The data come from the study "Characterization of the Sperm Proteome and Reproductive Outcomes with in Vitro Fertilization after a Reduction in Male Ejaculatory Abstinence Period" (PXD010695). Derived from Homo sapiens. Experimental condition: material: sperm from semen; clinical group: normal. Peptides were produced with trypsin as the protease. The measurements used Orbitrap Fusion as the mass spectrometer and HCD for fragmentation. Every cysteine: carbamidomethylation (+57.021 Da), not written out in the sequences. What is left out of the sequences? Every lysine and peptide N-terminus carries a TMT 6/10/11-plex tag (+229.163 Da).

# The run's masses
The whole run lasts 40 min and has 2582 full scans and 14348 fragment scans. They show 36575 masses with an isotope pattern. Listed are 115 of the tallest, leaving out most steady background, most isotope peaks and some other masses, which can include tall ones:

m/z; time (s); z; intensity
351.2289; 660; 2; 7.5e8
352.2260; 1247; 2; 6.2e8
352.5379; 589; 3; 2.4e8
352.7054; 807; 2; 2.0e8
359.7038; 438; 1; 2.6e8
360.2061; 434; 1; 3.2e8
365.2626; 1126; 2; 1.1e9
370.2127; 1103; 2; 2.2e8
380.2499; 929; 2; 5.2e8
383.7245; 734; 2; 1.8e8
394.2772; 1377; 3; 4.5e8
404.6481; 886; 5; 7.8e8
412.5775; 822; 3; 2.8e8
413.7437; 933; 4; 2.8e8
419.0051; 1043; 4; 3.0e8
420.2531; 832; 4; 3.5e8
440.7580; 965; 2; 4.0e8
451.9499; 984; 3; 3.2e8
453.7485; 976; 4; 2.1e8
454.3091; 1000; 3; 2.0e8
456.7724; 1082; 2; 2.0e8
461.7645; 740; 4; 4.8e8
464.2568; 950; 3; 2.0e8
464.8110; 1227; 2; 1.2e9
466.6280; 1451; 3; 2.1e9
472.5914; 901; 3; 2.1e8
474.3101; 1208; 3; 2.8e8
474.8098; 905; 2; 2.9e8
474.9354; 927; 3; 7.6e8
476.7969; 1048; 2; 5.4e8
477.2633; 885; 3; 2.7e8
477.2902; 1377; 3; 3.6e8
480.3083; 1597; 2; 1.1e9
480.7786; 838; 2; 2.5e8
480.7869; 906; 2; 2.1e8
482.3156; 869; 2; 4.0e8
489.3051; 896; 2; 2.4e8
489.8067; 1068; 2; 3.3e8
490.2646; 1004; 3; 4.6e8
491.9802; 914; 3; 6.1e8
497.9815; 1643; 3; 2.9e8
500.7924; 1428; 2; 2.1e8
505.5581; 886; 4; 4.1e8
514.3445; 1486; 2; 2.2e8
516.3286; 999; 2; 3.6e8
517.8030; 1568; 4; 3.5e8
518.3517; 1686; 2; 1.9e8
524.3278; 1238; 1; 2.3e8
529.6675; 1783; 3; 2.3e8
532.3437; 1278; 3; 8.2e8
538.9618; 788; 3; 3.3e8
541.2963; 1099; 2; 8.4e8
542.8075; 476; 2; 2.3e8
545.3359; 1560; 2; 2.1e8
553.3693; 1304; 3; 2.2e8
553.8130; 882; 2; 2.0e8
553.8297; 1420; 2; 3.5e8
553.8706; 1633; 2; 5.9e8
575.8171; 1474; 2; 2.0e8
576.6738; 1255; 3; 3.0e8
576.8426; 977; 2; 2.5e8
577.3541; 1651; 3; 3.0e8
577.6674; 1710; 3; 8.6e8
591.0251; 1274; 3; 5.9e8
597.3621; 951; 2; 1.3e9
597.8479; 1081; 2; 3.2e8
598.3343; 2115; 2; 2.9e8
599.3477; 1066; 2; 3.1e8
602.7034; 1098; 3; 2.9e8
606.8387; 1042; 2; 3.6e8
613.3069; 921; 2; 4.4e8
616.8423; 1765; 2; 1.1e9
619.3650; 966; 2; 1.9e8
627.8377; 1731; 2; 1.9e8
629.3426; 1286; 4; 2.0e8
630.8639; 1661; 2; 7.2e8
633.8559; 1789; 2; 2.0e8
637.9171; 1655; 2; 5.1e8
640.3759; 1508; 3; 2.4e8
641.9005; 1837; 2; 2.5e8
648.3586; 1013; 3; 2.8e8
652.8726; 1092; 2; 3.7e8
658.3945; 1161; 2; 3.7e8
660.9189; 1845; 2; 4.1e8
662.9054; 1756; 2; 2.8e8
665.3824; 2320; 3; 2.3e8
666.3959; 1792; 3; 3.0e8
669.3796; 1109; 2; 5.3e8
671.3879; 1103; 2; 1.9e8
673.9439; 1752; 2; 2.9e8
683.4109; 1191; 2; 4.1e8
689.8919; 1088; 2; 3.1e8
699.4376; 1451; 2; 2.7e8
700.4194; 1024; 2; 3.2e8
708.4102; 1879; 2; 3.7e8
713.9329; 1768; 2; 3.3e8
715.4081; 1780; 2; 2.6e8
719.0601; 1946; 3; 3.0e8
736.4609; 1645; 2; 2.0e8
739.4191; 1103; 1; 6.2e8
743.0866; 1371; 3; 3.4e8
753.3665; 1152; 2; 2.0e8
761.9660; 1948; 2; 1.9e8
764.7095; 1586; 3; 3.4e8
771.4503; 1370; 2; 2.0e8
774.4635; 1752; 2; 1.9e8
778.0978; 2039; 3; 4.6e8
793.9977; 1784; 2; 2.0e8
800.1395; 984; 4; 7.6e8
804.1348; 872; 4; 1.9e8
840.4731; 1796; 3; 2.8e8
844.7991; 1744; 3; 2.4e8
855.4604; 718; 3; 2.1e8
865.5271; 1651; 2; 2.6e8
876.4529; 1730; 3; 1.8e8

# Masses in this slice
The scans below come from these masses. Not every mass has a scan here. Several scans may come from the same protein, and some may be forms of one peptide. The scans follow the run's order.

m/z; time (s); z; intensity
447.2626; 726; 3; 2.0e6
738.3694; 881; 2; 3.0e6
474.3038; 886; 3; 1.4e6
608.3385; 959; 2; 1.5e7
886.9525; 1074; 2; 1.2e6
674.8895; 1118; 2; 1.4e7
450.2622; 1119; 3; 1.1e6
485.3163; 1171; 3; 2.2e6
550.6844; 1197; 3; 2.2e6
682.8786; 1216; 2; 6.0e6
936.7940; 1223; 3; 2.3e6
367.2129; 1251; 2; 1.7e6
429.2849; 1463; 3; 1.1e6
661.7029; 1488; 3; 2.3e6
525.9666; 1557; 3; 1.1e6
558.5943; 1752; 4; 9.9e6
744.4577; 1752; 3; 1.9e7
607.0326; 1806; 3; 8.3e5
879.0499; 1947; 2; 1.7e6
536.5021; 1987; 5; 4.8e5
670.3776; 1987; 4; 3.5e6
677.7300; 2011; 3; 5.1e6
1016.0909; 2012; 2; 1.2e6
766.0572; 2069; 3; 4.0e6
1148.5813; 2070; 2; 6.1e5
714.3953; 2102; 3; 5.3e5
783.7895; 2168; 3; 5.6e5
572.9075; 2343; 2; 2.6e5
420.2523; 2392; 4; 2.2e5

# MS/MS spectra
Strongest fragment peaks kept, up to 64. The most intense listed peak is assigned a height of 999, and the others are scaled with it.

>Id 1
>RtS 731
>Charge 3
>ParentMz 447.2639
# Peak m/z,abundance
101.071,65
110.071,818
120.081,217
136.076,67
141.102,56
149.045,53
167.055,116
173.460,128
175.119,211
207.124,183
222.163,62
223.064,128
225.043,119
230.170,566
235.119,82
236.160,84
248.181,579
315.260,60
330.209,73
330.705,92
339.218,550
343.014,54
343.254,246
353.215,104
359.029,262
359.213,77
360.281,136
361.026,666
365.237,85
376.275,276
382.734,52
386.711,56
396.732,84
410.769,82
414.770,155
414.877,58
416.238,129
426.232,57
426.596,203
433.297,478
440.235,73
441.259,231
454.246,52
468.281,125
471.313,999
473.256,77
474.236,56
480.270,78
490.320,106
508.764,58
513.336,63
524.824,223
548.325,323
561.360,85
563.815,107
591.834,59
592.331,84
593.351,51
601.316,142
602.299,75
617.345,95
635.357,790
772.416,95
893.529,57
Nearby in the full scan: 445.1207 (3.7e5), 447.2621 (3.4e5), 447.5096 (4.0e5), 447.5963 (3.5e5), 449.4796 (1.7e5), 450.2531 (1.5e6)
Peptide: LQPHSN[Deamidated]GK [almost certain]
Protein: Mevalonate kinase (MVK, Q03426)
Explained peaks: 101.071 = immonium Q; 110.071 = immonium H; 207.124 = int(PH-CO); 230.170 = cleaved tag; 235.119 = int(PH); 315.260 = a(1); 343.254 = b(1); 353.215 = b(4)^2; 376.275 = y(1); 386.711 = y(5)^2; 396.732 = b(5)^2; 426.232 = y(6)-H2O^2; 433.297 = y(2); 441.259 = p-H2O^3; 454.246 = b(6)^2; 471.313 = b(2); 548.325 = y(3); 617.345 = y(4)-H2O; 635.357 = y(4); 772.416 = y(5)

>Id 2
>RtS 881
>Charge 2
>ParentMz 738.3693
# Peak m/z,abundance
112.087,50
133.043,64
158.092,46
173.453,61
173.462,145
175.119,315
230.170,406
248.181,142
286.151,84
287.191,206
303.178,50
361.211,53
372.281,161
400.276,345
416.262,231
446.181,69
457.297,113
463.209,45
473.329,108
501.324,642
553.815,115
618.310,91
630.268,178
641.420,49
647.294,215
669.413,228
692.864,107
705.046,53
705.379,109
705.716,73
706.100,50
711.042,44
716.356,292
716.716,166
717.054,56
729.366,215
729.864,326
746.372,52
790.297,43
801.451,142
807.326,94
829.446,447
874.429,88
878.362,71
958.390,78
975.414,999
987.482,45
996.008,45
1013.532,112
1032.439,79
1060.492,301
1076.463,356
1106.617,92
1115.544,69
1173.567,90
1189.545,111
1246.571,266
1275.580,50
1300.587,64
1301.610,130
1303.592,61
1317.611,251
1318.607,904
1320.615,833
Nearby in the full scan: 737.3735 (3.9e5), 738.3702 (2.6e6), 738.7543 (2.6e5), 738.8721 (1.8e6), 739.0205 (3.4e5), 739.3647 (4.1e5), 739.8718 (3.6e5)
Peptide: GLTPACPSCQR [almost certain]
Protein: Testis-specific serine kinase substrate (TSKS, Q9UJT2)
Explained peaks: 112.087 = immonium R-NH3; 133.043 = immonium C(cam); 158.092 = y(1)-NH3; 175.119 = y(1); 230.170 = cleaved tag; 286.151 = y(2)-NH3; 287.191 = b(1); 303.178 = y(2); 372.281 = a(2); 400.276 = b(2); 446.181 = y(3)-NH3; 463.209 = y(3); 473.329 = a(3); 501.324 = b(3); 630.268 = y(5)-NH3; 641.420 = a(5); 647.294 = y(5); 669.413 = b(5); 729.366 = p-H2O^2; 729.864 = p-H2O^2 13C; 790.297 = y(6)-NH3; 801.451 = a(6); 807.326 = y(6); 829.446 = b(6); 878.362 = y(7); 958.390 = y(8)-NH3; 975.414 = y(8); 1013.532 = b(8); 1076.463 = y(9); 1173.567 = b(9); 1189.545 = y(10); 1301.610 = b(10)
Probable co-eluting peptide: MQEQQADLQR, charge 2, m/z 738.38; its peaks: 416.262 = y(3); 618.310 = b(3); 746.372 = b(4); 874.429 = b(5); 987.482 = y(8); 1060.492 = b(7); 1115.544 = y(9)

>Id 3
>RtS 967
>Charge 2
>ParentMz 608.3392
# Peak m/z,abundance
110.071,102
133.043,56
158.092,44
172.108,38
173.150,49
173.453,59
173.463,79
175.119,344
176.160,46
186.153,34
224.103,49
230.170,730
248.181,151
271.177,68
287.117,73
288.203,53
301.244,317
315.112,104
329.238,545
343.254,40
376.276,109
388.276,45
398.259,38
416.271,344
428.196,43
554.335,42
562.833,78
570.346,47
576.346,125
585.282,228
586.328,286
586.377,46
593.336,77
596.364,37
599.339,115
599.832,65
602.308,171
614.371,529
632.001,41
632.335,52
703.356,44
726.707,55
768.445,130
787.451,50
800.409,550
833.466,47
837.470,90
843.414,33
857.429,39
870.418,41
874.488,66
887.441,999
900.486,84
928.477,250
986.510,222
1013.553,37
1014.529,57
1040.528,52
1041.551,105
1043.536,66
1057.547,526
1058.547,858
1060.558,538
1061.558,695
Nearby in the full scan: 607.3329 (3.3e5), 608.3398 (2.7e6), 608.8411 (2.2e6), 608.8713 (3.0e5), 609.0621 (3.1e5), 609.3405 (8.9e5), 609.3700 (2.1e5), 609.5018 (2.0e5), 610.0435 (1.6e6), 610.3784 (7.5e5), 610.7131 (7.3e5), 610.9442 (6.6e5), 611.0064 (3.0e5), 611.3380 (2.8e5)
Peptide: VSPTPGCIR [almost certain]
Protein: Glypican-6 (GPC6, Q9Y625)
Explained peaks: 133.043 = immonium C(cam); 158.092 = y(1)-NH3; 175.119 = y(1); 230.170 = cleaved tag; 271.177 = y(2)-NH3; 288.203 = y(2); 301.244 = a(1); 315.112 = int(PGC); 329.238 = b(1); 388.276 = a(2); 398.259 = b(2)-H2O; 416.271 = b(2); 428.196 = int(PGCI); 585.282 = y(5)-NH3; 586.377 = a(4); 596.364 = b(4)-H2O; 599.339 = p-H2O^2; 599.832 = p-NH3^2; 602.308 = y(5); 614.371 = b(4); 703.356 = y(6); 768.445 = b(6); 800.409 = y(7); 870.418 = y(8)-NH3; 887.441 = y(8); 900.486 = a(7); 928.477 = b(7); 1041.551 = b(8)

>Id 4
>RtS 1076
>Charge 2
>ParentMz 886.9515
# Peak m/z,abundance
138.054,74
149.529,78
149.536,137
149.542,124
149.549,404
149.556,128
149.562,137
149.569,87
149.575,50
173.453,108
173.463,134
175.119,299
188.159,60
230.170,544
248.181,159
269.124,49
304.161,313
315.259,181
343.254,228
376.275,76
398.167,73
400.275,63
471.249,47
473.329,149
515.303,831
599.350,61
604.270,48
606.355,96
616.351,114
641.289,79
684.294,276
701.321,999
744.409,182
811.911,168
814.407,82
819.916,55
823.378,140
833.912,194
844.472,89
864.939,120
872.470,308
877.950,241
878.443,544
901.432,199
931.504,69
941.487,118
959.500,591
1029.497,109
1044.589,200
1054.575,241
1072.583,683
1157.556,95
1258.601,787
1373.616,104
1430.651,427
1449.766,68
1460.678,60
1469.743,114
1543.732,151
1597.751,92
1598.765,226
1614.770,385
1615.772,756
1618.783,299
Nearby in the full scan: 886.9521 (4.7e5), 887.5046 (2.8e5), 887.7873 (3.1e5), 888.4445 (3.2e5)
Peptide: LGDTQQSIPGNEER [almost certain]
Protein: E3 ubiquitin-protein ligase TRIM21 (TRIM21, P19474)
Explained peaks: 175.119 = y(1); 230.170 = cleaved tag; 269.124 = int(PGN); 304.161 = y(2); 315.259 = a(1); 343.254 = b(1); 398.167 = int(PGNE); 400.275 = b(2); 515.303 = b(3); 604.270 = y(5); 616.351 = b(4); 684.294 = y(6)-NH3; 701.321 = y(6); 744.409 = b(5); 814.407 = y(7); 844.472 = a(6); 872.470 = b(6); 877.950 = p-H2O^2; 878.443 = p-NH3^2; 901.432 = y(8); 931.504 = a(7); 941.487 = b(7)-H2O; 959.500 = b(7); 1029.497 = y(9); 1044.589 = a(8); 1054.575 = b(8)-H2O; 1072.583 = b(8); 1157.556 = y(10); 1258.601 = y(11); 1430.651 = y(13); 1469.743 = b(12)

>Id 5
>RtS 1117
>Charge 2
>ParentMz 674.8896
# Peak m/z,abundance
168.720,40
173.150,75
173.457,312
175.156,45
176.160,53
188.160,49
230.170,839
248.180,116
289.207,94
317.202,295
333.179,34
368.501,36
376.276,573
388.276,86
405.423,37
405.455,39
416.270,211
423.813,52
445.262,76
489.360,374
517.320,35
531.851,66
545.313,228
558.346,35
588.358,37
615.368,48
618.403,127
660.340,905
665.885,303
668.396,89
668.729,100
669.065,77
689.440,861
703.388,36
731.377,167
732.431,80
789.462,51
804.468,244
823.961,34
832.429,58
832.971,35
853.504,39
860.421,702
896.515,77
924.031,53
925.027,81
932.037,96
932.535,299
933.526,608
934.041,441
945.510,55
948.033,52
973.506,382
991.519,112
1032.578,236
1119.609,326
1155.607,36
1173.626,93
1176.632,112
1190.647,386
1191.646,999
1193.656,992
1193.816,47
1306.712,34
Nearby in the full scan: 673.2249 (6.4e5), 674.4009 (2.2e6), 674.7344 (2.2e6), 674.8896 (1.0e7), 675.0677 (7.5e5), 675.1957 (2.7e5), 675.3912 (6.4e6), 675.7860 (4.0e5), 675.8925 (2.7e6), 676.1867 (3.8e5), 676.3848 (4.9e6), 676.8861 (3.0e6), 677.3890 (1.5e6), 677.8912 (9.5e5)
Peptide: SVEDAEIK [almost certain]
Protein: Testis-specific serine kinase substrate (TSKS, Q9UJT2)
Explained peaks: 230.170 = cleaved tag; 289.207 = a(1); 317.202 = b(1); 376.276 = y(1); 388.276 = a(2); 416.270 = b(2); 489.360 = y(2); 517.320 = a(3); 545.313 = b(3); 618.403 = y(3); 660.340 = b(4); 665.885 = p-H2O^2; 689.440 = y(4); 731.377 = b(5); 804.468 = y(5); 832.429 = a(6); 860.421 = b(6); 945.510 = a(7); 973.506 = b(7); 1032.578 = y(7)

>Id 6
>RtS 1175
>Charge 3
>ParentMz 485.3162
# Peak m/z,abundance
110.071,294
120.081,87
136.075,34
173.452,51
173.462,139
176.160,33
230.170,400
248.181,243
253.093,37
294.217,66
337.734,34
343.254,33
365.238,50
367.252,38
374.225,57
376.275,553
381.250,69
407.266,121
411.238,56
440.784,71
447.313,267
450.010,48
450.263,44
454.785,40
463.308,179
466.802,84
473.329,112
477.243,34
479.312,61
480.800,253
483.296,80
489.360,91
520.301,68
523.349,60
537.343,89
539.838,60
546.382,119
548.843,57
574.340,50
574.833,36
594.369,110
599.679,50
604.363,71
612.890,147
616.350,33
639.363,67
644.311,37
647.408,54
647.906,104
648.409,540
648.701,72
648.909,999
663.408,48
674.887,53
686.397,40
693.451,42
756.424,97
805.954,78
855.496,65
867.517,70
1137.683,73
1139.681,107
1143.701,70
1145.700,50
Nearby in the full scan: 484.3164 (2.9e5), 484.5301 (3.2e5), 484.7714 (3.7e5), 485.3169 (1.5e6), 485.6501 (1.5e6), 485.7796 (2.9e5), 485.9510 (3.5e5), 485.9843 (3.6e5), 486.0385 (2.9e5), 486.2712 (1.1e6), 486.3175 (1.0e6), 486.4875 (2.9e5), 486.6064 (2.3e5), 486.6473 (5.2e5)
Peptide: KSSFGIK [almost certain]
Protein: GDP-D-glucose phosphorylase 1 (GDPGP1, Q6ZNW5)
Explained peaks: 120.081 = immonium F; 230.170 = cleaved tag; 294.217 = b(1)^2; 337.734 = b(2)^2; 376.275 = y(1); 381.250 = b(3)^2; 454.785 = b(4)^2; 479.312 = p-H2O^3; 483.296 = b(5)^2; 489.360 = y(2); 539.838 = b(6)^2; 546.382 = y(3); 693.451 = y(4); 867.517 = y(6)

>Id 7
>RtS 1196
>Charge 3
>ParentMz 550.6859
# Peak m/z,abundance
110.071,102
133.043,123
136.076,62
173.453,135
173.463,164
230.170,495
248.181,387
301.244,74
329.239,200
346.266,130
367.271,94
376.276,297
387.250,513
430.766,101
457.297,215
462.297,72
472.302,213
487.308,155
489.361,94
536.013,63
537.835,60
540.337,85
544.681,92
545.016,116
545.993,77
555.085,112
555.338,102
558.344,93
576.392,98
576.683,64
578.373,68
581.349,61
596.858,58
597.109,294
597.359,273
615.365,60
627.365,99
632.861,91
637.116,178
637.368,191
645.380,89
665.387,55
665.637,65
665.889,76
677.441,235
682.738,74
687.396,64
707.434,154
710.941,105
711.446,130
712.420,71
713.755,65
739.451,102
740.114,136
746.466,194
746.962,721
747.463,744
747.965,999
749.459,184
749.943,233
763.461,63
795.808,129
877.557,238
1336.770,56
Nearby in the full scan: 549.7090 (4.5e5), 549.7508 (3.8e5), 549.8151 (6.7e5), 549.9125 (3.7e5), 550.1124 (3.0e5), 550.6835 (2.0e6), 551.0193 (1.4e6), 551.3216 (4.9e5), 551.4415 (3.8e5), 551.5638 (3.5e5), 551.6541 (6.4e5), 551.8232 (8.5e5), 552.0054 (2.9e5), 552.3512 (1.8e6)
Peptide: AKDSITSLK [almost certain]
Protein: Testis-specific serine kinase substrate (TSKS, Q9UJT2)
Explained peaks: 230.170 = cleaved tag; 376.276 = y(1); 387.250 = b(3)^2; 430.766 = b(4)^2; 487.308 = b(5)^2; 489.361 = y(2); 537.835 = b(6)^2; 544.681 = p-H2O^3; 545.016 = p-NH3^3; 576.392 = y(3); 581.349 = b(7)^2; 677.441 = y(4); 877.557 = y(6)

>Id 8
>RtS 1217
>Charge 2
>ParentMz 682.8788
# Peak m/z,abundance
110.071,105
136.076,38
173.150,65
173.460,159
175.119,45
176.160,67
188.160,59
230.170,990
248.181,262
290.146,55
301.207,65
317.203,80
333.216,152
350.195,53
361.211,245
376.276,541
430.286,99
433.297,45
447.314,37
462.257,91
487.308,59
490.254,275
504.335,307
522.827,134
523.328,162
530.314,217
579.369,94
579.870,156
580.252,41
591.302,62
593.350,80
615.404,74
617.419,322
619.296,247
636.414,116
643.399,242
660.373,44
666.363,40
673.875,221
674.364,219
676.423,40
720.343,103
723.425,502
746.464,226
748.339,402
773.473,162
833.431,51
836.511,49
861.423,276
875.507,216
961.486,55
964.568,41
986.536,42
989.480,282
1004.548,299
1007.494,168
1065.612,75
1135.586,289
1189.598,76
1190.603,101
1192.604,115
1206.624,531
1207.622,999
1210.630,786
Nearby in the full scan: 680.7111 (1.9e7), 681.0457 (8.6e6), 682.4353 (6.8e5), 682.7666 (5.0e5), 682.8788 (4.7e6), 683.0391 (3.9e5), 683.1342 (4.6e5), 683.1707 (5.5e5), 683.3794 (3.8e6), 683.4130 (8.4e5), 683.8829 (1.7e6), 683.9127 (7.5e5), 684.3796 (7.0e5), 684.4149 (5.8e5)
Peptide: MEEELQK [almost certain]
Protein: Testis-specific gene 10 protein (TSGA10, Q9BZW7)
Explained peaks: 230.170 = cleaved tag; 333.216 = a(1); 361.211 = b(1); 376.276 = y(1); 462.257 = a(2); 487.308 = y(2)-NH3; 490.254 = b(2); 504.335 = y(2); 591.302 = a(3); 617.419 = y(3); 619.296 = b(3); 673.875 = p-H2O^2; 674.364 = p-NH3^2; 720.343 = a(4); 746.464 = y(4); 748.339 = b(4); 833.431 = a(5); 861.423 = b(5); 875.507 = y(5); 961.486 = a(6); 986.536 = y(6)-H2O; 989.480 = b(6); 1004.548 = y(6)
Probable co-eluting peptide: ATQIPSYK, charge 2, m/z 683.41; its peaks: 530.314 = b(3); 643.399 = b(4); 723.425 = y(4); 836.511 = y(5); 964.568 = y(6); 1065.612 = y(7)

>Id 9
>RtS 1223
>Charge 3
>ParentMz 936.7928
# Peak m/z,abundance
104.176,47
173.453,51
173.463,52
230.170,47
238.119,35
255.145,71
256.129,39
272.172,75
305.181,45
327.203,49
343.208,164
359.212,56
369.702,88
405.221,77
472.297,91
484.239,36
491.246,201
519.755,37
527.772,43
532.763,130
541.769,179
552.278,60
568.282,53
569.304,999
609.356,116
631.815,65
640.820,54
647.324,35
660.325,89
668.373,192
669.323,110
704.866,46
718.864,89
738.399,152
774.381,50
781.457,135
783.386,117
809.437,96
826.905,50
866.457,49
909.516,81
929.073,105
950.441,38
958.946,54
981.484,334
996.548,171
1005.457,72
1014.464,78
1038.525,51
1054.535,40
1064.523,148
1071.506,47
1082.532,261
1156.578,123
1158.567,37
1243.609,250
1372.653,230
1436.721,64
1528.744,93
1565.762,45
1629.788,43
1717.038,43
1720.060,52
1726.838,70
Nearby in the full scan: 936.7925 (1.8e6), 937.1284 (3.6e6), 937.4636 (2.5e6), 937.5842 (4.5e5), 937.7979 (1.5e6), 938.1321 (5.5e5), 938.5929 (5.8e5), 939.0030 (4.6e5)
Peptide: EIHEAGDTPTGVESCSQLVPEAPR [almost certain]
Protein: Testis-specific serine kinase substrate (TSKS, Q9UJT2)
Explained peaks: 230.170 = cleaved tag; 238.119 = int(PTG-H2O); 255.145 = y(2)-NH3; 256.129 = int(PTG); 272.172 = y(2); 305.181 = b(3)^2; 343.208 = y(3); 359.212 = b(1); 369.702 = b(4)^2; 405.221 = b(5)^2; 472.297 = b(2); 484.239 = int(PTGVE); 491.246 = b(7)^2; 532.763 = b(8)-H2O^2; 541.769 = b(8)^2; 552.278 = y(5)-NH3; 569.304 = y(5); 609.356 = b(3); 631.815 = b(10)-H2O^2; 640.820 = b(10)^2; 660.325 = b(11)-H2O^2; 668.373 = y(6); 718.864 = b(12)^2; 738.399 = b(4); 774.381 = b(13)-H2O^2; 781.457 = y(7); 783.386 = b(13)^2; 809.437 = b(5); 826.905 = b(14)^2; 866.457 = b(6); 909.516 = y(8); 950.441 = b(16)^2; 981.484 = b(7); 996.548 = y(9); 1005.457 = b(17)-H2O^2; 1014.464 = b(17)^2; 1054.535 = a(8); 1064.523 = b(8)-H2O; 1082.532 = b(8); 1156.578 = y(10); 1243.609 = y(11); 1372.653 = y(12); 1436.721 = b(12); 1528.744 = y(14); 1565.762 = b(13); 1629.788 = y(15); 1726.838 = y(16)

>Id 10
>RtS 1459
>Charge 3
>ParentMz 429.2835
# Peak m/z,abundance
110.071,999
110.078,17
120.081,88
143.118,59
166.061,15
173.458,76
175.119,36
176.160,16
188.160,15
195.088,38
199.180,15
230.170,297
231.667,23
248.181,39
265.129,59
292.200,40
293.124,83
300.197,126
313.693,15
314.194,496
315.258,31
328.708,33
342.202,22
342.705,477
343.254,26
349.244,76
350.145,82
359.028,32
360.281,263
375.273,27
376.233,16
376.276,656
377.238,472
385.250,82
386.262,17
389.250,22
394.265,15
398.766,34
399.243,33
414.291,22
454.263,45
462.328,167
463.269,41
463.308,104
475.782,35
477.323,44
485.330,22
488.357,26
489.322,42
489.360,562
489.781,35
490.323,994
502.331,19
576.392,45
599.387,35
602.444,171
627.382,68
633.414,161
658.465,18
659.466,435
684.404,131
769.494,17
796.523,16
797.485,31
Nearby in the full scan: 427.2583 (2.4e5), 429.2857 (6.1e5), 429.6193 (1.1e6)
Peptide: FIHGLIK [almost certain]
Protein: ATP-dependent RNA helicase DHX30 (DHX30, Q7L2E3)
Explained peaks: 110.071 = immonium H; 120.081 = immonium F; 195.088 = int(HG); 230.170 = cleaved tag; 314.194 = b(3)^2; 342.705 = b(4)^2; 349.244 = a(1); 376.276 = y(1); 377.238 = b(1); 398.766 = y(5)^2; 399.243 = b(5)^2; 462.328 = a(2); 489.360 = y(2); 490.323 = b(2); 599.387 = a(3); 602.444 = y(3); 627.382 = b(3); 659.466 = y(4); 684.404 = b(4); 769.494 = a(5); 796.523 = y(5); 797.485 = b(5)

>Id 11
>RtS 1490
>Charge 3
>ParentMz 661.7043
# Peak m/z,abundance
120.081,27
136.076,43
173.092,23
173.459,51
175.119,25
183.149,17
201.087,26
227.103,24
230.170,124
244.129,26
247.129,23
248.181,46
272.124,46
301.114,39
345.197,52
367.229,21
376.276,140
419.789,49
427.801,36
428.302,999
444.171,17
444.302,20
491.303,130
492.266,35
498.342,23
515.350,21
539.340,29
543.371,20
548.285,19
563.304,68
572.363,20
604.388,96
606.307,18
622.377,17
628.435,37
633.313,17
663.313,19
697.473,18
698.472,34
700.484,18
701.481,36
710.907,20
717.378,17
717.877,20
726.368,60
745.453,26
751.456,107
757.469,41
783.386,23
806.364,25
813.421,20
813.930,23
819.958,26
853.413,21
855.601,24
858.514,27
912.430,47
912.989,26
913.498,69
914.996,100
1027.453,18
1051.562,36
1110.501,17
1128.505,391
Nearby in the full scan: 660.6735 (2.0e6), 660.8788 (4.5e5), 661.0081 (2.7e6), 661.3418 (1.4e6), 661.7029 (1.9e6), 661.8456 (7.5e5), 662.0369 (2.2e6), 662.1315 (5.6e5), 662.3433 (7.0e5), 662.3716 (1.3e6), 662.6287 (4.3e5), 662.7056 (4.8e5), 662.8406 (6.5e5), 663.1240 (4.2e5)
Peptide: DFAYGETDPLIRK [almost certain]
Protein: Tubulin--tyrosine ligase-like protein 12 (TTLL12, Q14166)
Explained peaks: 120.081 = immonium F; 136.076 = immonium Y; 230.170 = cleaved tag; 345.197 = b(1); 376.276 = y(1); 419.789 = y(5)-NH3^2; 428.302 = y(5)^2; 492.266 = b(2); 515.350 = y(2)-NH3; 563.304 = b(3); 628.435 = y(3)-NH3; 710.907 = y(10)^2; 726.368 = b(4); 783.386 = b(5); 819.958 = y(12)^2; 855.601 = y(5); 912.430 = b(6); 1110.501 = b(8)-H2O; 1128.505 = b(8)
Probable co-eluting peptide: LTVVDTPGYGDAINCR, charge 3, m/z 660.67; its peaks: 175.119 = y(1); 444.302 = b(2); 543.371 = b(3); 633.313 = y(5); 757.469 = b(5); 858.514 = b(6)

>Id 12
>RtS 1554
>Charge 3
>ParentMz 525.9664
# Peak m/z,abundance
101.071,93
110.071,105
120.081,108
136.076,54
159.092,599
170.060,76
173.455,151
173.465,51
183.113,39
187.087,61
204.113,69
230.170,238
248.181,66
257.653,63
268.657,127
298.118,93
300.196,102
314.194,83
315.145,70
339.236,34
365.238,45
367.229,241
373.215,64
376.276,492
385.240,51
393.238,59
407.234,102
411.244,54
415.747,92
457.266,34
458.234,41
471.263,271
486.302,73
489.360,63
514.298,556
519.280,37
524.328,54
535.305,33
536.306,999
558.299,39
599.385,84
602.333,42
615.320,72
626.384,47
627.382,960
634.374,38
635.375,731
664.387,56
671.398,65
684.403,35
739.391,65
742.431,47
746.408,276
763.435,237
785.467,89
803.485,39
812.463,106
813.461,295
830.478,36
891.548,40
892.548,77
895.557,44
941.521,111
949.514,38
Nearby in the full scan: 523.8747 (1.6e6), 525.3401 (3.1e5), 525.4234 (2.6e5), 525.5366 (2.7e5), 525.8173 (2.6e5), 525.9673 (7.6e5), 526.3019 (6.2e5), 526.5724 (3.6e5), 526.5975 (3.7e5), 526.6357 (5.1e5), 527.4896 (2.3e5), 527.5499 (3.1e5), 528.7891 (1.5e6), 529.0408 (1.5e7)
Peptide: HFLWQVCK [almost certain]
Protein: Probable E3 ubiquitin-protein ligase HECTD4 (HECTD4, Q9Y4D8)
Explained peaks: 101.071 = immonium Q; 110.071 = immonium H; 120.081 = immonium F; 159.092 = immonium W; 230.170 = cleaved tag; 257.653 = b(2)^2; 268.657 = y(2)^2; 314.194 = b(3)^2; 315.145 = int(WQ); 339.236 = a(1); 367.229 = b(1); 376.276 = y(1); 407.234 = b(4)^2; 471.263 = b(5)^2; 486.302 = a(2); 514.298 = b(2); 519.280 = y(2)-NH3; 536.306 = y(2); 599.385 = a(3); 627.382 = b(3); 635.375 = y(3); 746.408 = y(4)-NH3; 763.435 = y(4); 785.467 = a(4); 813.461 = b(4); 941.521 = b(5); 949.514 = y(5)

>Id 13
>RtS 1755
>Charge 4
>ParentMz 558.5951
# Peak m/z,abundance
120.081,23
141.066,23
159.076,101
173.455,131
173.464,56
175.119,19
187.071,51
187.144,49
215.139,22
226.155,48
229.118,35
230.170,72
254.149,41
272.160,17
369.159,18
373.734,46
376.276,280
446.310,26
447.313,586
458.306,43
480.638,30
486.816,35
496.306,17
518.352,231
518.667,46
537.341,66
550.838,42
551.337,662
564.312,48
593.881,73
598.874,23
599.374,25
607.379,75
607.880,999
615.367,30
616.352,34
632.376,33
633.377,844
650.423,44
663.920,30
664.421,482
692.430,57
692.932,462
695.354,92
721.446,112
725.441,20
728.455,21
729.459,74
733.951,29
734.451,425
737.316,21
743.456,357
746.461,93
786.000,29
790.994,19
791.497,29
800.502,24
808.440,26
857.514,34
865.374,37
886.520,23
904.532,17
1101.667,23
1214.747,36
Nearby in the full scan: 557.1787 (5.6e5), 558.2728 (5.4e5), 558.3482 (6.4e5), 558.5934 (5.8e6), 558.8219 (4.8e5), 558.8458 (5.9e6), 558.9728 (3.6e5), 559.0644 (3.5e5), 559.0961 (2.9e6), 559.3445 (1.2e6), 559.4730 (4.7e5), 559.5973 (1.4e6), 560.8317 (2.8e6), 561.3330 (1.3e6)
Peptide: KQSLGELIGTLN[Deamidated]AAK [almost certain]
Protein: Triosephosphate isomerase (TPI1, P60174)
Explained peaks: 141.066 = int(GT-H2O); 159.076 = int(GT); 187.071 = int(GE); 187.144 = int(TL-CO); 215.139 = int(TL); 229.118 = int(LN[Deamidated]); 230.170 = cleaved tag; 254.149 = int(IGT-H2O); 272.160 = int(IGT); 373.734 = y(5)^2; 376.276 = y(1); 447.313 = y(2); 458.306 = b(4)^2; 486.816 = b(5)^2; 518.352 = y(3); 551.337 = b(6)^2; 598.874 = b(7)-H2O^2; 599.374 = b(7)-H2O^2 13C; 607.880 = b(7)^2; 615.367 = y(4)-H2O; 616.352 = y(4)-NH3; 633.377 = y(4); 664.421 = b(8)^2; 692.932 = b(9)^2; 734.451 = b(10)-H2O^2; 743.456 = b(10)^2; 746.461 = y(5); 790.994 = b(11)-H2O^2; 791.497 = b(11)-H2O^2 13C; 857.514 = b(12)^2; 886.520 = y(7)-H2O; 904.532 = y(7); 1101.667 = b(6); 1214.747 = b(7)

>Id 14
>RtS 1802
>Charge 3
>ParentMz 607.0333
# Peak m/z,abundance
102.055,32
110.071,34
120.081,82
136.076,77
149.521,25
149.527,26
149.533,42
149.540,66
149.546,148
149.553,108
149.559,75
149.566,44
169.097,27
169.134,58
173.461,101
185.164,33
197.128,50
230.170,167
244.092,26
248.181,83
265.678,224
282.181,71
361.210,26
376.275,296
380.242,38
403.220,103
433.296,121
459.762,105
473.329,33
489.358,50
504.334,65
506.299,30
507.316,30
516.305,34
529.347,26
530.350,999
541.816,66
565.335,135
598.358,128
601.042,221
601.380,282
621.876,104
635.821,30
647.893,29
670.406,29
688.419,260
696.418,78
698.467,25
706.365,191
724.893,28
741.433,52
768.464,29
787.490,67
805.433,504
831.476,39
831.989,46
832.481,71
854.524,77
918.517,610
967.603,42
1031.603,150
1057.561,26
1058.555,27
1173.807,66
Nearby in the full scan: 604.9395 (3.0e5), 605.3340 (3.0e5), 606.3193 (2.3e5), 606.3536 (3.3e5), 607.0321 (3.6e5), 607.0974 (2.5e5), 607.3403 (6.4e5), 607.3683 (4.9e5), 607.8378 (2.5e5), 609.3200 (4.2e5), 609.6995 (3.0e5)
Peptide: M[Oxidation]LSEVLLVSAPGK at M+1 [almost certain]
Protein: Mevalonate kinase (MVK, Q03426)
Explained peaks: 102.055 = immonium E; 169.097 = int(AP); 230.170 = cleaved tag; 265.678 = y(3)^2; 376.275 = y(1); 433.296 = y(2); 530.350 = y(3); 670.406 = y(5)-H2O; 688.419 = y(5); 706.365 = b(4); 741.433 = b(5)-CH4SO; 787.490 = y(6); 805.433 = b(5); 854.524 = b(6)-CH4SO; 918.517 = b(6); 967.603 = b(7)-CH4SO; 1031.603 = b(7)

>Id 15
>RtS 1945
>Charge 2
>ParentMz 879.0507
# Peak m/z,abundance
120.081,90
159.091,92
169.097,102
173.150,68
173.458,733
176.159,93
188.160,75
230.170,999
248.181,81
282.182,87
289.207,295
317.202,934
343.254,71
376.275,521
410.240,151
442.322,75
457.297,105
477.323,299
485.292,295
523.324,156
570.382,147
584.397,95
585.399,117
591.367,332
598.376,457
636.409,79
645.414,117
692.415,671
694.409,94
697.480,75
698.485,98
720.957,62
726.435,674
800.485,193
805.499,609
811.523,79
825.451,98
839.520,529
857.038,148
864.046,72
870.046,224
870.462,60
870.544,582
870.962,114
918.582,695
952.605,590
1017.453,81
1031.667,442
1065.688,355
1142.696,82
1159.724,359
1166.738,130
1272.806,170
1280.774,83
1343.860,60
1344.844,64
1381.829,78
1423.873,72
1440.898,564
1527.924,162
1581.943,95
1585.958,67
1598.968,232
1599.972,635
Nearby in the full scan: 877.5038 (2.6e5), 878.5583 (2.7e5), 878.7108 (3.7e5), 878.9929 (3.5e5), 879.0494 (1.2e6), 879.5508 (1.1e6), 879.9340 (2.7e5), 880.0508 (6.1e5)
Peptide: SPALQILLTNTK [almost certain]
Protein: Mevalonate kinase (MVK, Q03426)
Explained peaks: 169.097 = int(PA); 230.170 = cleaved tag; 282.182 = int(PAL); 289.207 = a(1); 317.202 = b(1); 376.275 = y(1); 410.240 = int(PALQ); 457.297 = a(3); 477.323 = y(2); 485.292 = b(3); 523.324 = int(PALQI); 570.382 = a(4); 591.367 = y(3); 598.376 = b(4); 636.409 = int(PALQIL); 692.415 = y(4); 720.957 = y(11)^2; 726.435 = b(5); 805.499 = y(5); 811.523 = a(6); 839.520 = b(6); 870.046 = p-H2O^2; 870.544 = p-NH3^2; 918.582 = y(6); 952.605 = b(7); 1031.667 = y(7); 1065.688 = b(8); 1142.696 = y(8)-NH3; 1159.724 = y(8); 1166.738 = b(9); 1272.806 = y(9); 1280.774 = b(10); 1381.829 = b(11); 1423.873 = y(11)-NH3; 1440.898 = y(11)

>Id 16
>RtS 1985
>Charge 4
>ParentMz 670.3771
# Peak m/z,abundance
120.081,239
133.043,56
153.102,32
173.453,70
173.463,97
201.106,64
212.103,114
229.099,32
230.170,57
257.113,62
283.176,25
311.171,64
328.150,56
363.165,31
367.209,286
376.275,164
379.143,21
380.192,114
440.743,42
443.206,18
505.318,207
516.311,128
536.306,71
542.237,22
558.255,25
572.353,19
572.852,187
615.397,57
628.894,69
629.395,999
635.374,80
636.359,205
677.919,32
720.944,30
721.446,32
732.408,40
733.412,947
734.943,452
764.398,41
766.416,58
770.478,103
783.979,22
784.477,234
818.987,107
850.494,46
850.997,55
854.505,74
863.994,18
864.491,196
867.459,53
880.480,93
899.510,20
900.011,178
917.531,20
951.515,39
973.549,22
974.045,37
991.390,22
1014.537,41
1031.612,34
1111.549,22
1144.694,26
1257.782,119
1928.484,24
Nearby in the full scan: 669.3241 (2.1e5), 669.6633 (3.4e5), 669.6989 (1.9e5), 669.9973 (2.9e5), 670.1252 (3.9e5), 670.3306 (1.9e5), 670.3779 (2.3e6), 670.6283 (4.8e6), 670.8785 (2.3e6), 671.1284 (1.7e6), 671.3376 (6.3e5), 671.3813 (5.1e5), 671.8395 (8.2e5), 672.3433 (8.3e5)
Peptide: DTIKDLLPNVCAFPMEK [almost certain]
Protein: Kunitz-type protease inhibitor 3 (SPINT3, P49223)
Explained peaks: 120.081 = immonium F; 133.043 = immonium C(cam); 201.106 = int(PM-CO); 212.103 = int(PN); 229.099 = int(PM); 230.170 = cleaved tag; 311.171 = int(PNV); 367.209 = y(4)^2; 376.275 = y(1); 379.143 = int(CAF); 440.743 = y(5)^2; 505.318 = y(2); 516.311 = b(5)^2; 542.237 = int(PNVCA); 572.852 = b(6)^2; 629.395 = b(7)^2; 636.359 = y(3); 677.919 = b(8)^2; 733.412 = y(4); 734.943 = b(9)^2; 784.477 = b(10)^2; 864.491 = b(11)^2; 880.480 = y(5); 900.011 = b(12)^2; 951.515 = y(6); 973.549 = b(13)^2; 974.045 = b(13)^2 13C; 1031.612 = b(5); 1111.549 = y(7); 1144.694 = b(6); 1257.782 = b(7)

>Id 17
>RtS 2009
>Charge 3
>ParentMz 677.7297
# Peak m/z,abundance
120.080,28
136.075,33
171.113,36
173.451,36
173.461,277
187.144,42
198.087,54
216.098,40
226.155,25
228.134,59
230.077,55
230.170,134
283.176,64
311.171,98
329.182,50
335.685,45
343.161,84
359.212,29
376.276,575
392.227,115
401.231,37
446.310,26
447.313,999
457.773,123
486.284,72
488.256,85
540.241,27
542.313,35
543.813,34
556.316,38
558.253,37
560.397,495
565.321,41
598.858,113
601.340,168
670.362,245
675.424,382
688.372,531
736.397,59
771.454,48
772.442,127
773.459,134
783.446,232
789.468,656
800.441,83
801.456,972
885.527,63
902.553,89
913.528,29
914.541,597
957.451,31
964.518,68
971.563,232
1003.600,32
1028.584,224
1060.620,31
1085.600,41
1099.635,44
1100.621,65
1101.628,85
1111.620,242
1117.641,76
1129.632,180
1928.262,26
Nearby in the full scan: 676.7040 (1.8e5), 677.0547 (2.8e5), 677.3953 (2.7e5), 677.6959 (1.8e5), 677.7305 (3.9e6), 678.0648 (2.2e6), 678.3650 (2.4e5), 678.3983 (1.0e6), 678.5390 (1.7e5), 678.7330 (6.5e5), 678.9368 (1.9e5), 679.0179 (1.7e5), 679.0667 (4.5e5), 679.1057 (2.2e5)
Peptide: EEISILGGTLNDLAK [almost certain]
Protein: Testis-specific gene 10 protein (TSGA10, Q9BZW7)
Explained peaks: 171.113 = int(LG); 198.087 = int(GGT-H2O); 216.098 = int(GGT); 228.134 = int(LN); 230.077 = int(ND); 230.170 = cleaved tag; 311.171 = int(TLN-H2O); 329.182 = int(TLN); 343.161 = int(LND); 359.212 = b(1); 376.276 = y(1); 447.313 = y(2); 488.256 = b(2); 560.397 = y(3); 601.340 = b(3); 670.362 = b(4)-H2O; 675.424 = y(4); 688.372 = b(4); 771.454 = y(5)-H2O; 772.442 = y(5)-NH3; 773.459 = a(5); 783.446 = b(5)-H2O; 789.468 = y(5); 801.456 = b(5); 885.527 = y(6)-NH3; 902.553 = y(6); 914.541 = b(6); 971.563 = b(7); 1003.600 = y(7); 1028.584 = b(8); 1060.620 = y(8); 1099.635 = y(9)-H2O; 1100.621 = y(9)-NH3; 1101.628 = y(9)-NH3 13C; 1111.620 = b(9)-H2O; 1117.641 = y(9); 1129.632 = b(9)

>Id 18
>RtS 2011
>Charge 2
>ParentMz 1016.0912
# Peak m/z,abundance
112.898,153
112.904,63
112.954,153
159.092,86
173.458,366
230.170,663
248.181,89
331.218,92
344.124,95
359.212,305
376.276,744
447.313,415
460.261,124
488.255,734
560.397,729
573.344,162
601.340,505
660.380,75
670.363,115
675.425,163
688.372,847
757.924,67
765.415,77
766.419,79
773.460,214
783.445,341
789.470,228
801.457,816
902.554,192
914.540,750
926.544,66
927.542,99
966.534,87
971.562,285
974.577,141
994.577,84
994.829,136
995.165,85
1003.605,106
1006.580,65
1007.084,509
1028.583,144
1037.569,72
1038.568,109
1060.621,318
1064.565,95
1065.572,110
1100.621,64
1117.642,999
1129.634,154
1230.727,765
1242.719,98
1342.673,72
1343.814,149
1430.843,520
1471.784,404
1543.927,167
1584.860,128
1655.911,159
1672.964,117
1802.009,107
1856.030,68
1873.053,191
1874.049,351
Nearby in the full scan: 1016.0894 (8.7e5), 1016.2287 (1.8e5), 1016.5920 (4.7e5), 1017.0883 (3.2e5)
Same neutral mass as scan 17, in a different charge state and at about the same time. Shared peaks include that scan's y(2), y(3), y(4), y(5), y(6), y(7), y(8) and y(9).
Peptide: EEISILGGTLNDLAK [almost certain]
Protein: Testis-specific gene 10 protein (TSGA10, Q9BZW7)
Explained peaks: 230.170 = cleaved tag; 331.218 = a(1); 359.212 = b(1); 376.276 = y(1); 447.313 = y(2); 460.261 = a(2); 488.255 = b(2); 560.397 = y(3); 573.344 = a(3); 601.340 = b(3); 660.380 = a(4); 670.363 = b(4)-H2O; 675.425 = y(4); 688.372 = b(4); 773.460 = a(5); 783.445 = b(5)-H2O; 789.470 = y(5); 801.457 = b(5); 902.554 = y(6); 914.540 = b(6); 971.562 = b(7); 1003.605 = y(7); 1007.084 = p-H2O^2; 1028.583 = b(8); 1060.621 = y(8); 1100.621 = y(9)-NH3; 1117.642 = y(9); 1129.634 = b(9); 1230.727 = y(10); 1242.719 = b(10); 1343.814 = y(11); 1430.843 = y(12); 1471.784 = b(12); 1543.927 = y(13); 1584.860 = b(13); 1655.911 = b(14); 1672.964 = y(14)

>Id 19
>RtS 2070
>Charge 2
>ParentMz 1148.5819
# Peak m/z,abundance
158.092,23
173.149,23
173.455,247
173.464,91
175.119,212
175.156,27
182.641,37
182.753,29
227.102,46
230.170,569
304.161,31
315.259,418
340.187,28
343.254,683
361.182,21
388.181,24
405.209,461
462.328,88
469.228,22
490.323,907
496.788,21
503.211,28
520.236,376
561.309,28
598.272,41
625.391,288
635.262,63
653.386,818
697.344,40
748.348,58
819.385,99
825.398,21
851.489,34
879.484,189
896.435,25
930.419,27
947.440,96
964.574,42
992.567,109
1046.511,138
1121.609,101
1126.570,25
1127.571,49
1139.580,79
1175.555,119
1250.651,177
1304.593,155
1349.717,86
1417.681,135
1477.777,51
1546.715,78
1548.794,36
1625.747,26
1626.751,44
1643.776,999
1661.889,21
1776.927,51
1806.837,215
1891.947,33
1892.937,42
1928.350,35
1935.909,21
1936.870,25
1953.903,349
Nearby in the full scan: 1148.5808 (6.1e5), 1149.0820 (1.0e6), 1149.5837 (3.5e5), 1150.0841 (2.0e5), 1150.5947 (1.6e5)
Peptide: IFYPEIEEVQALDDTER [almost certain]
Protein: Deoxyuridine 5'-triphosphate nucleotidohydrolase, mitochondrial (DUT, P33316)
Explained peaks: 158.092 = y(1)-NH3; 175.119 = y(1); 227.102 = int(PE); 230.170 = cleaved tag; 304.161 = y(2); 315.259 = a(1); 340.187 = int(PEI); 343.254 = b(1); 388.181 = y(3)-NH3; 405.209 = y(3); 462.328 = a(2); 469.228 = int(PEIE); 490.323 = b(2); 503.211 = y(4)-NH3; 520.236 = y(4); 598.272 = int(PEIEE); 625.391 = a(3); 635.262 = y(5); 653.386 = b(3); 697.344 = int(PEIEEV); 748.348 = y(6); 819.385 = y(7); 851.489 = a(5); 879.484 = b(5); 930.419 = y(8)-NH3; 947.440 = y(8); 964.574 = a(6); 992.567 = b(6); 1046.511 = y(9); 1121.609 = b(7); 1139.580 = p-H2O^2; 1175.555 = y(10); 1250.651 = b(8); 1304.593 = y(11); 1349.717 = b(9); 1417.681 = y(12); 1477.777 = b(10); 1546.715 = y(13); 1626.751 = y(14)-NH3; 1643.776 = y(14); 1661.889 = b(12); 1776.927 = b(13); 1806.837 = y(15); 1891.947 = b(14); 1892.937 = b(14) 13C; 1935.909 = y(16)-H2O; 1936.870 = y(16)-NH3; 1953.903 = y(16)

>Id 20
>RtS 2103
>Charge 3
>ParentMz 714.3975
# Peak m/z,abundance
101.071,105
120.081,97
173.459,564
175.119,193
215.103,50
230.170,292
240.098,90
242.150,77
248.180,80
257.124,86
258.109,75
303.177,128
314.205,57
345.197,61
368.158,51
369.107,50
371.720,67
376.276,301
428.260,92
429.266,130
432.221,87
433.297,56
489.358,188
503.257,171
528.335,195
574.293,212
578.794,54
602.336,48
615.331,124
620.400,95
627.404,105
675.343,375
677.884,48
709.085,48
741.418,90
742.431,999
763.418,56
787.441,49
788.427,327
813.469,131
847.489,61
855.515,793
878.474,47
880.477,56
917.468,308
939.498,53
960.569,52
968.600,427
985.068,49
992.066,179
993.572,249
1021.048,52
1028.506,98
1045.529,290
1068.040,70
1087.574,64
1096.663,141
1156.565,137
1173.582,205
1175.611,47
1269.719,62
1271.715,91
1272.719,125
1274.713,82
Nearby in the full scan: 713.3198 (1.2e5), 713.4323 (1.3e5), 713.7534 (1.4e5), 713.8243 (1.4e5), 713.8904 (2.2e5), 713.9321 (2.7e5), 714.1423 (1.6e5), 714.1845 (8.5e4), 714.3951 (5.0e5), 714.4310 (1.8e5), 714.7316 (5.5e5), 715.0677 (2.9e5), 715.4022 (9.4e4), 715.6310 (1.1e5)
Peptide: AQVVDLLQQELTAAEQR [almost certain]
Protein: Golgin subfamily B member 1 (GOLGB1, Q14789)
Explained peaks: 101.071 = immonium Q; 175.119 = y(1); 215.103 = int(VD); 230.170 = cleaved tag; 240.098 = int(QE-H2O); 242.150 = int(LQ); 257.124 = int(QQ); 258.109 = int(QE); 303.177 = y(2); 429.266 = b(2); 432.221 = y(3); 503.257 = y(4); 528.335 = b(3); 574.293 = y(5); 627.404 = b(4); 675.343 = y(6); 742.431 = b(5); 788.427 = y(7); 855.515 = b(6); 917.468 = y(8); 968.600 = b(7); 1028.506 = y(9)-NH3; 1045.529 = y(9); 1096.663 = b(8); 1156.565 = y(10)-NH3; 1173.582 = y(10)

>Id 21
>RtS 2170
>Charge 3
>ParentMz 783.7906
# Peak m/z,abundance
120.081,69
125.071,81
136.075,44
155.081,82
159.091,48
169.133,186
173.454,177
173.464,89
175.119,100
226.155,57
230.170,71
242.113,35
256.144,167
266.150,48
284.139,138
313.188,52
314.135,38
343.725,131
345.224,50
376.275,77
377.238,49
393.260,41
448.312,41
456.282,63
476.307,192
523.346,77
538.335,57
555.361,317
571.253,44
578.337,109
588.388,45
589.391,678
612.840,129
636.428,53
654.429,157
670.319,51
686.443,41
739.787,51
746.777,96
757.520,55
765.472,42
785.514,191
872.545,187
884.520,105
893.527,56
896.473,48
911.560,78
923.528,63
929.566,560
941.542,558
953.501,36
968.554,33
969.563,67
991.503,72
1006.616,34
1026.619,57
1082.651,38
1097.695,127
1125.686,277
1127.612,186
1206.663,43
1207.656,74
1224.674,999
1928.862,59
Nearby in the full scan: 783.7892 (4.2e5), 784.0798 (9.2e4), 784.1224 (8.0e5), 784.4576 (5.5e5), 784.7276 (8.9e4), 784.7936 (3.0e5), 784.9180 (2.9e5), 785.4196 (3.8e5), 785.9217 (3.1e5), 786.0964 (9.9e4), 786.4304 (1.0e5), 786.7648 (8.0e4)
Peptide: FVLPVSGPVPWGTEVPGLIR [almost certain]
Protein: Protein OSCP1 (OSCP1, Q8WVF1)
Explained peaks: 120.081 = immonium F; 155.081 = int(GP); 159.091 = immonium W; 175.119 = y(1); 230.170 = cleaved tag; 242.113 = int(SGP); 256.144 = int(PW-CO); 284.139 = int(PW); 377.238 = b(1); 448.312 = a(2); 476.307 = b(2); 538.335 = y(5)-NH3; 555.361 = y(5); 571.253 = int(PWGTE); 589.391 = b(3); 612.840 = y(11)^2; 654.429 = y(6); 670.319 = int(PWGTEV); 686.443 = b(4); 757.520 = a(5); 785.514 = b(5); 872.545 = b(6); 884.520 = y(8); 911.560 = b(7)-H2O; 923.528 = y(9)-H2O; 929.566 = b(7); 941.542 = y(9); 1026.619 = b(8); 1097.695 = a(9); 1125.686 = b(9); 1127.612 = y(10); 1206.663 = y(11)-H2O; 1207.656 = y(11)-NH3; 1224.674 = y(11)

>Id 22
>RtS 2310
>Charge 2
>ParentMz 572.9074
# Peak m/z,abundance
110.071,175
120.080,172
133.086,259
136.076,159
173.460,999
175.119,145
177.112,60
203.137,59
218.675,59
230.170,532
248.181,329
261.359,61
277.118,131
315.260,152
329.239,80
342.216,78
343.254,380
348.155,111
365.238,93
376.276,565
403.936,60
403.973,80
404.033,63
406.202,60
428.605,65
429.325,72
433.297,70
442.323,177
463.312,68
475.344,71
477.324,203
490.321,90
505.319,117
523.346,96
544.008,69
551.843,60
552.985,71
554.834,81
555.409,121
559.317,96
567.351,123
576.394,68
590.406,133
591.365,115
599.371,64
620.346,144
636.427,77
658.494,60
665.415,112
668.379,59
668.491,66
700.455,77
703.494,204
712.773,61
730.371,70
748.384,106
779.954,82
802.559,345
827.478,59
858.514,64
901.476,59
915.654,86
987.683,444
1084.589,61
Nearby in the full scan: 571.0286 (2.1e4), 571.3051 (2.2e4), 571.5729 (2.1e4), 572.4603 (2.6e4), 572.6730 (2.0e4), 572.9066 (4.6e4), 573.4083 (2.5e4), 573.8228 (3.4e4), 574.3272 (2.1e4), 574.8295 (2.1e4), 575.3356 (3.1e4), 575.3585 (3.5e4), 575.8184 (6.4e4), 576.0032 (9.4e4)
Peptide: no reliable match

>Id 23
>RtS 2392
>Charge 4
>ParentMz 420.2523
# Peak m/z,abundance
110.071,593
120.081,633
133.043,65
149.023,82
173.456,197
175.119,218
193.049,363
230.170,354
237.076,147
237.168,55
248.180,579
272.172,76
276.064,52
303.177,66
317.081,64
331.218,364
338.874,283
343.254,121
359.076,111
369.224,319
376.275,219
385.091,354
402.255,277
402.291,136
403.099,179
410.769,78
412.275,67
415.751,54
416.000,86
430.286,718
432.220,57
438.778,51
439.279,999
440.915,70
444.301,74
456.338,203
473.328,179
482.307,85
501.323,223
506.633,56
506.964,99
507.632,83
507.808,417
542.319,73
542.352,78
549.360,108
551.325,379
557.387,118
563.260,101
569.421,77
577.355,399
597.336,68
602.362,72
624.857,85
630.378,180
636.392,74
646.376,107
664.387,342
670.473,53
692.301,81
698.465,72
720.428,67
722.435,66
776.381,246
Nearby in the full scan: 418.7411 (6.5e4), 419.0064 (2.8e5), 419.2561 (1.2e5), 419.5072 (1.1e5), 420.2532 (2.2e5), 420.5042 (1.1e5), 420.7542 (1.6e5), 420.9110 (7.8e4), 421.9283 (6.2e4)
Peptide: unidentified

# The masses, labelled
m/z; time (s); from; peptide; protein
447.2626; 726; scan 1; LQPHSN[Deamidated]GK; MVK
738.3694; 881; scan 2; GLTPACPSCQR; TSKS
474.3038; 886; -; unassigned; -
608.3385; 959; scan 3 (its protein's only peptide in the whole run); VSPTPGCIR; GPC6 (rests on one peptide)
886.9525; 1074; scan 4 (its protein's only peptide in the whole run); LGDTQQSIPGNEER; TRIM21 (rests on one peptide)
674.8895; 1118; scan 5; SVEDAEIK; TSKS
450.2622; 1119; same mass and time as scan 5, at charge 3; SVEDAEIK; TSKS
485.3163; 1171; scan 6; KSSFGIK; GDPGP1
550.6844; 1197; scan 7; AKDSITSLK; TSKS
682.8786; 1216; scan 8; MEEELQK; TSGA10
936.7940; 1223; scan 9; EIHEAGDTPTGVESCSQLVPEAPR; TSKS
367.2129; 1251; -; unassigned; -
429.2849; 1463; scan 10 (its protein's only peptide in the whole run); FIHGLIK; DHX30 (rests on one peptide)
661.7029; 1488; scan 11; DFAYGETDPLIRK; TTLL12
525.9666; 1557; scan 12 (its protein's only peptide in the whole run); HFLWQVCK; HECTD4 (rests on one peptide)
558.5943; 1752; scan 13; KQSLGELIGTLN[Deamidated]AAK; TPI1
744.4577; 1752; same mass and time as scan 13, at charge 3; KQSLGELIGTLN[Deamidated]AAK; TPI1
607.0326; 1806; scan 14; M[Oxidation]LSEVLLVSAPGK at M+1; MVK
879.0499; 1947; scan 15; SPALQILLTNTK; MVK
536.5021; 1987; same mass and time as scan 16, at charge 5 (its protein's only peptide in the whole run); DTIKDLLPNVCAFPMEK; SPINT3 (rests on one peptide)
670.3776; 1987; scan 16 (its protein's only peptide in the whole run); DTIKDLLPNVCAFPMEK; SPINT3 (rests on one peptide)
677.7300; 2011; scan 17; EEISILGGTLNDLAK; TSGA10
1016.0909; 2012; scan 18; EEISILGGTLNDLAK; TSGA10
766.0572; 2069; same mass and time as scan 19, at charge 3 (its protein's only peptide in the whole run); IFYPEIEEVQALDDTER; DUT (rests on one peptide)
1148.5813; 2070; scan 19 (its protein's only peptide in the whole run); IFYPEIEEVQALDDTER; DUT (rests on one peptide)
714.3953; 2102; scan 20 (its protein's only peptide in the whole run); AQVVDLLQQELTAAEQR; GOLGB1 (rests on one peptide)
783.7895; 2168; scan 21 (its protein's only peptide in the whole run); FVLPVSGPVPWGTEVPGLIR; OSCP1 (rests on one peptide)
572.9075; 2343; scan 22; unassigned; -
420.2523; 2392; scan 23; unassigned; -

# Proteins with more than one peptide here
- Scans 1, 14 and 15: 3 peptides of Mevalonate kinase (MVK, Q03426). These scans cover residues 1-13, 41-48 and 227-238 of its 396 residues.
- Scans 2, 5, 7 and 9: 4 peptides of Testis-specific serine kinase substrate (TSKS, Q9UJT2). These scans cover residues 14-37, 143-151, 202-209 and 483-493 of its 592 residues.
- Scans 8, 17 and 18: 2 peptides of Testis-specific gene 10 protein (TSGA10, Q9BZW7). These scans cover residues 254-268 and 490-496 of its 698 residues.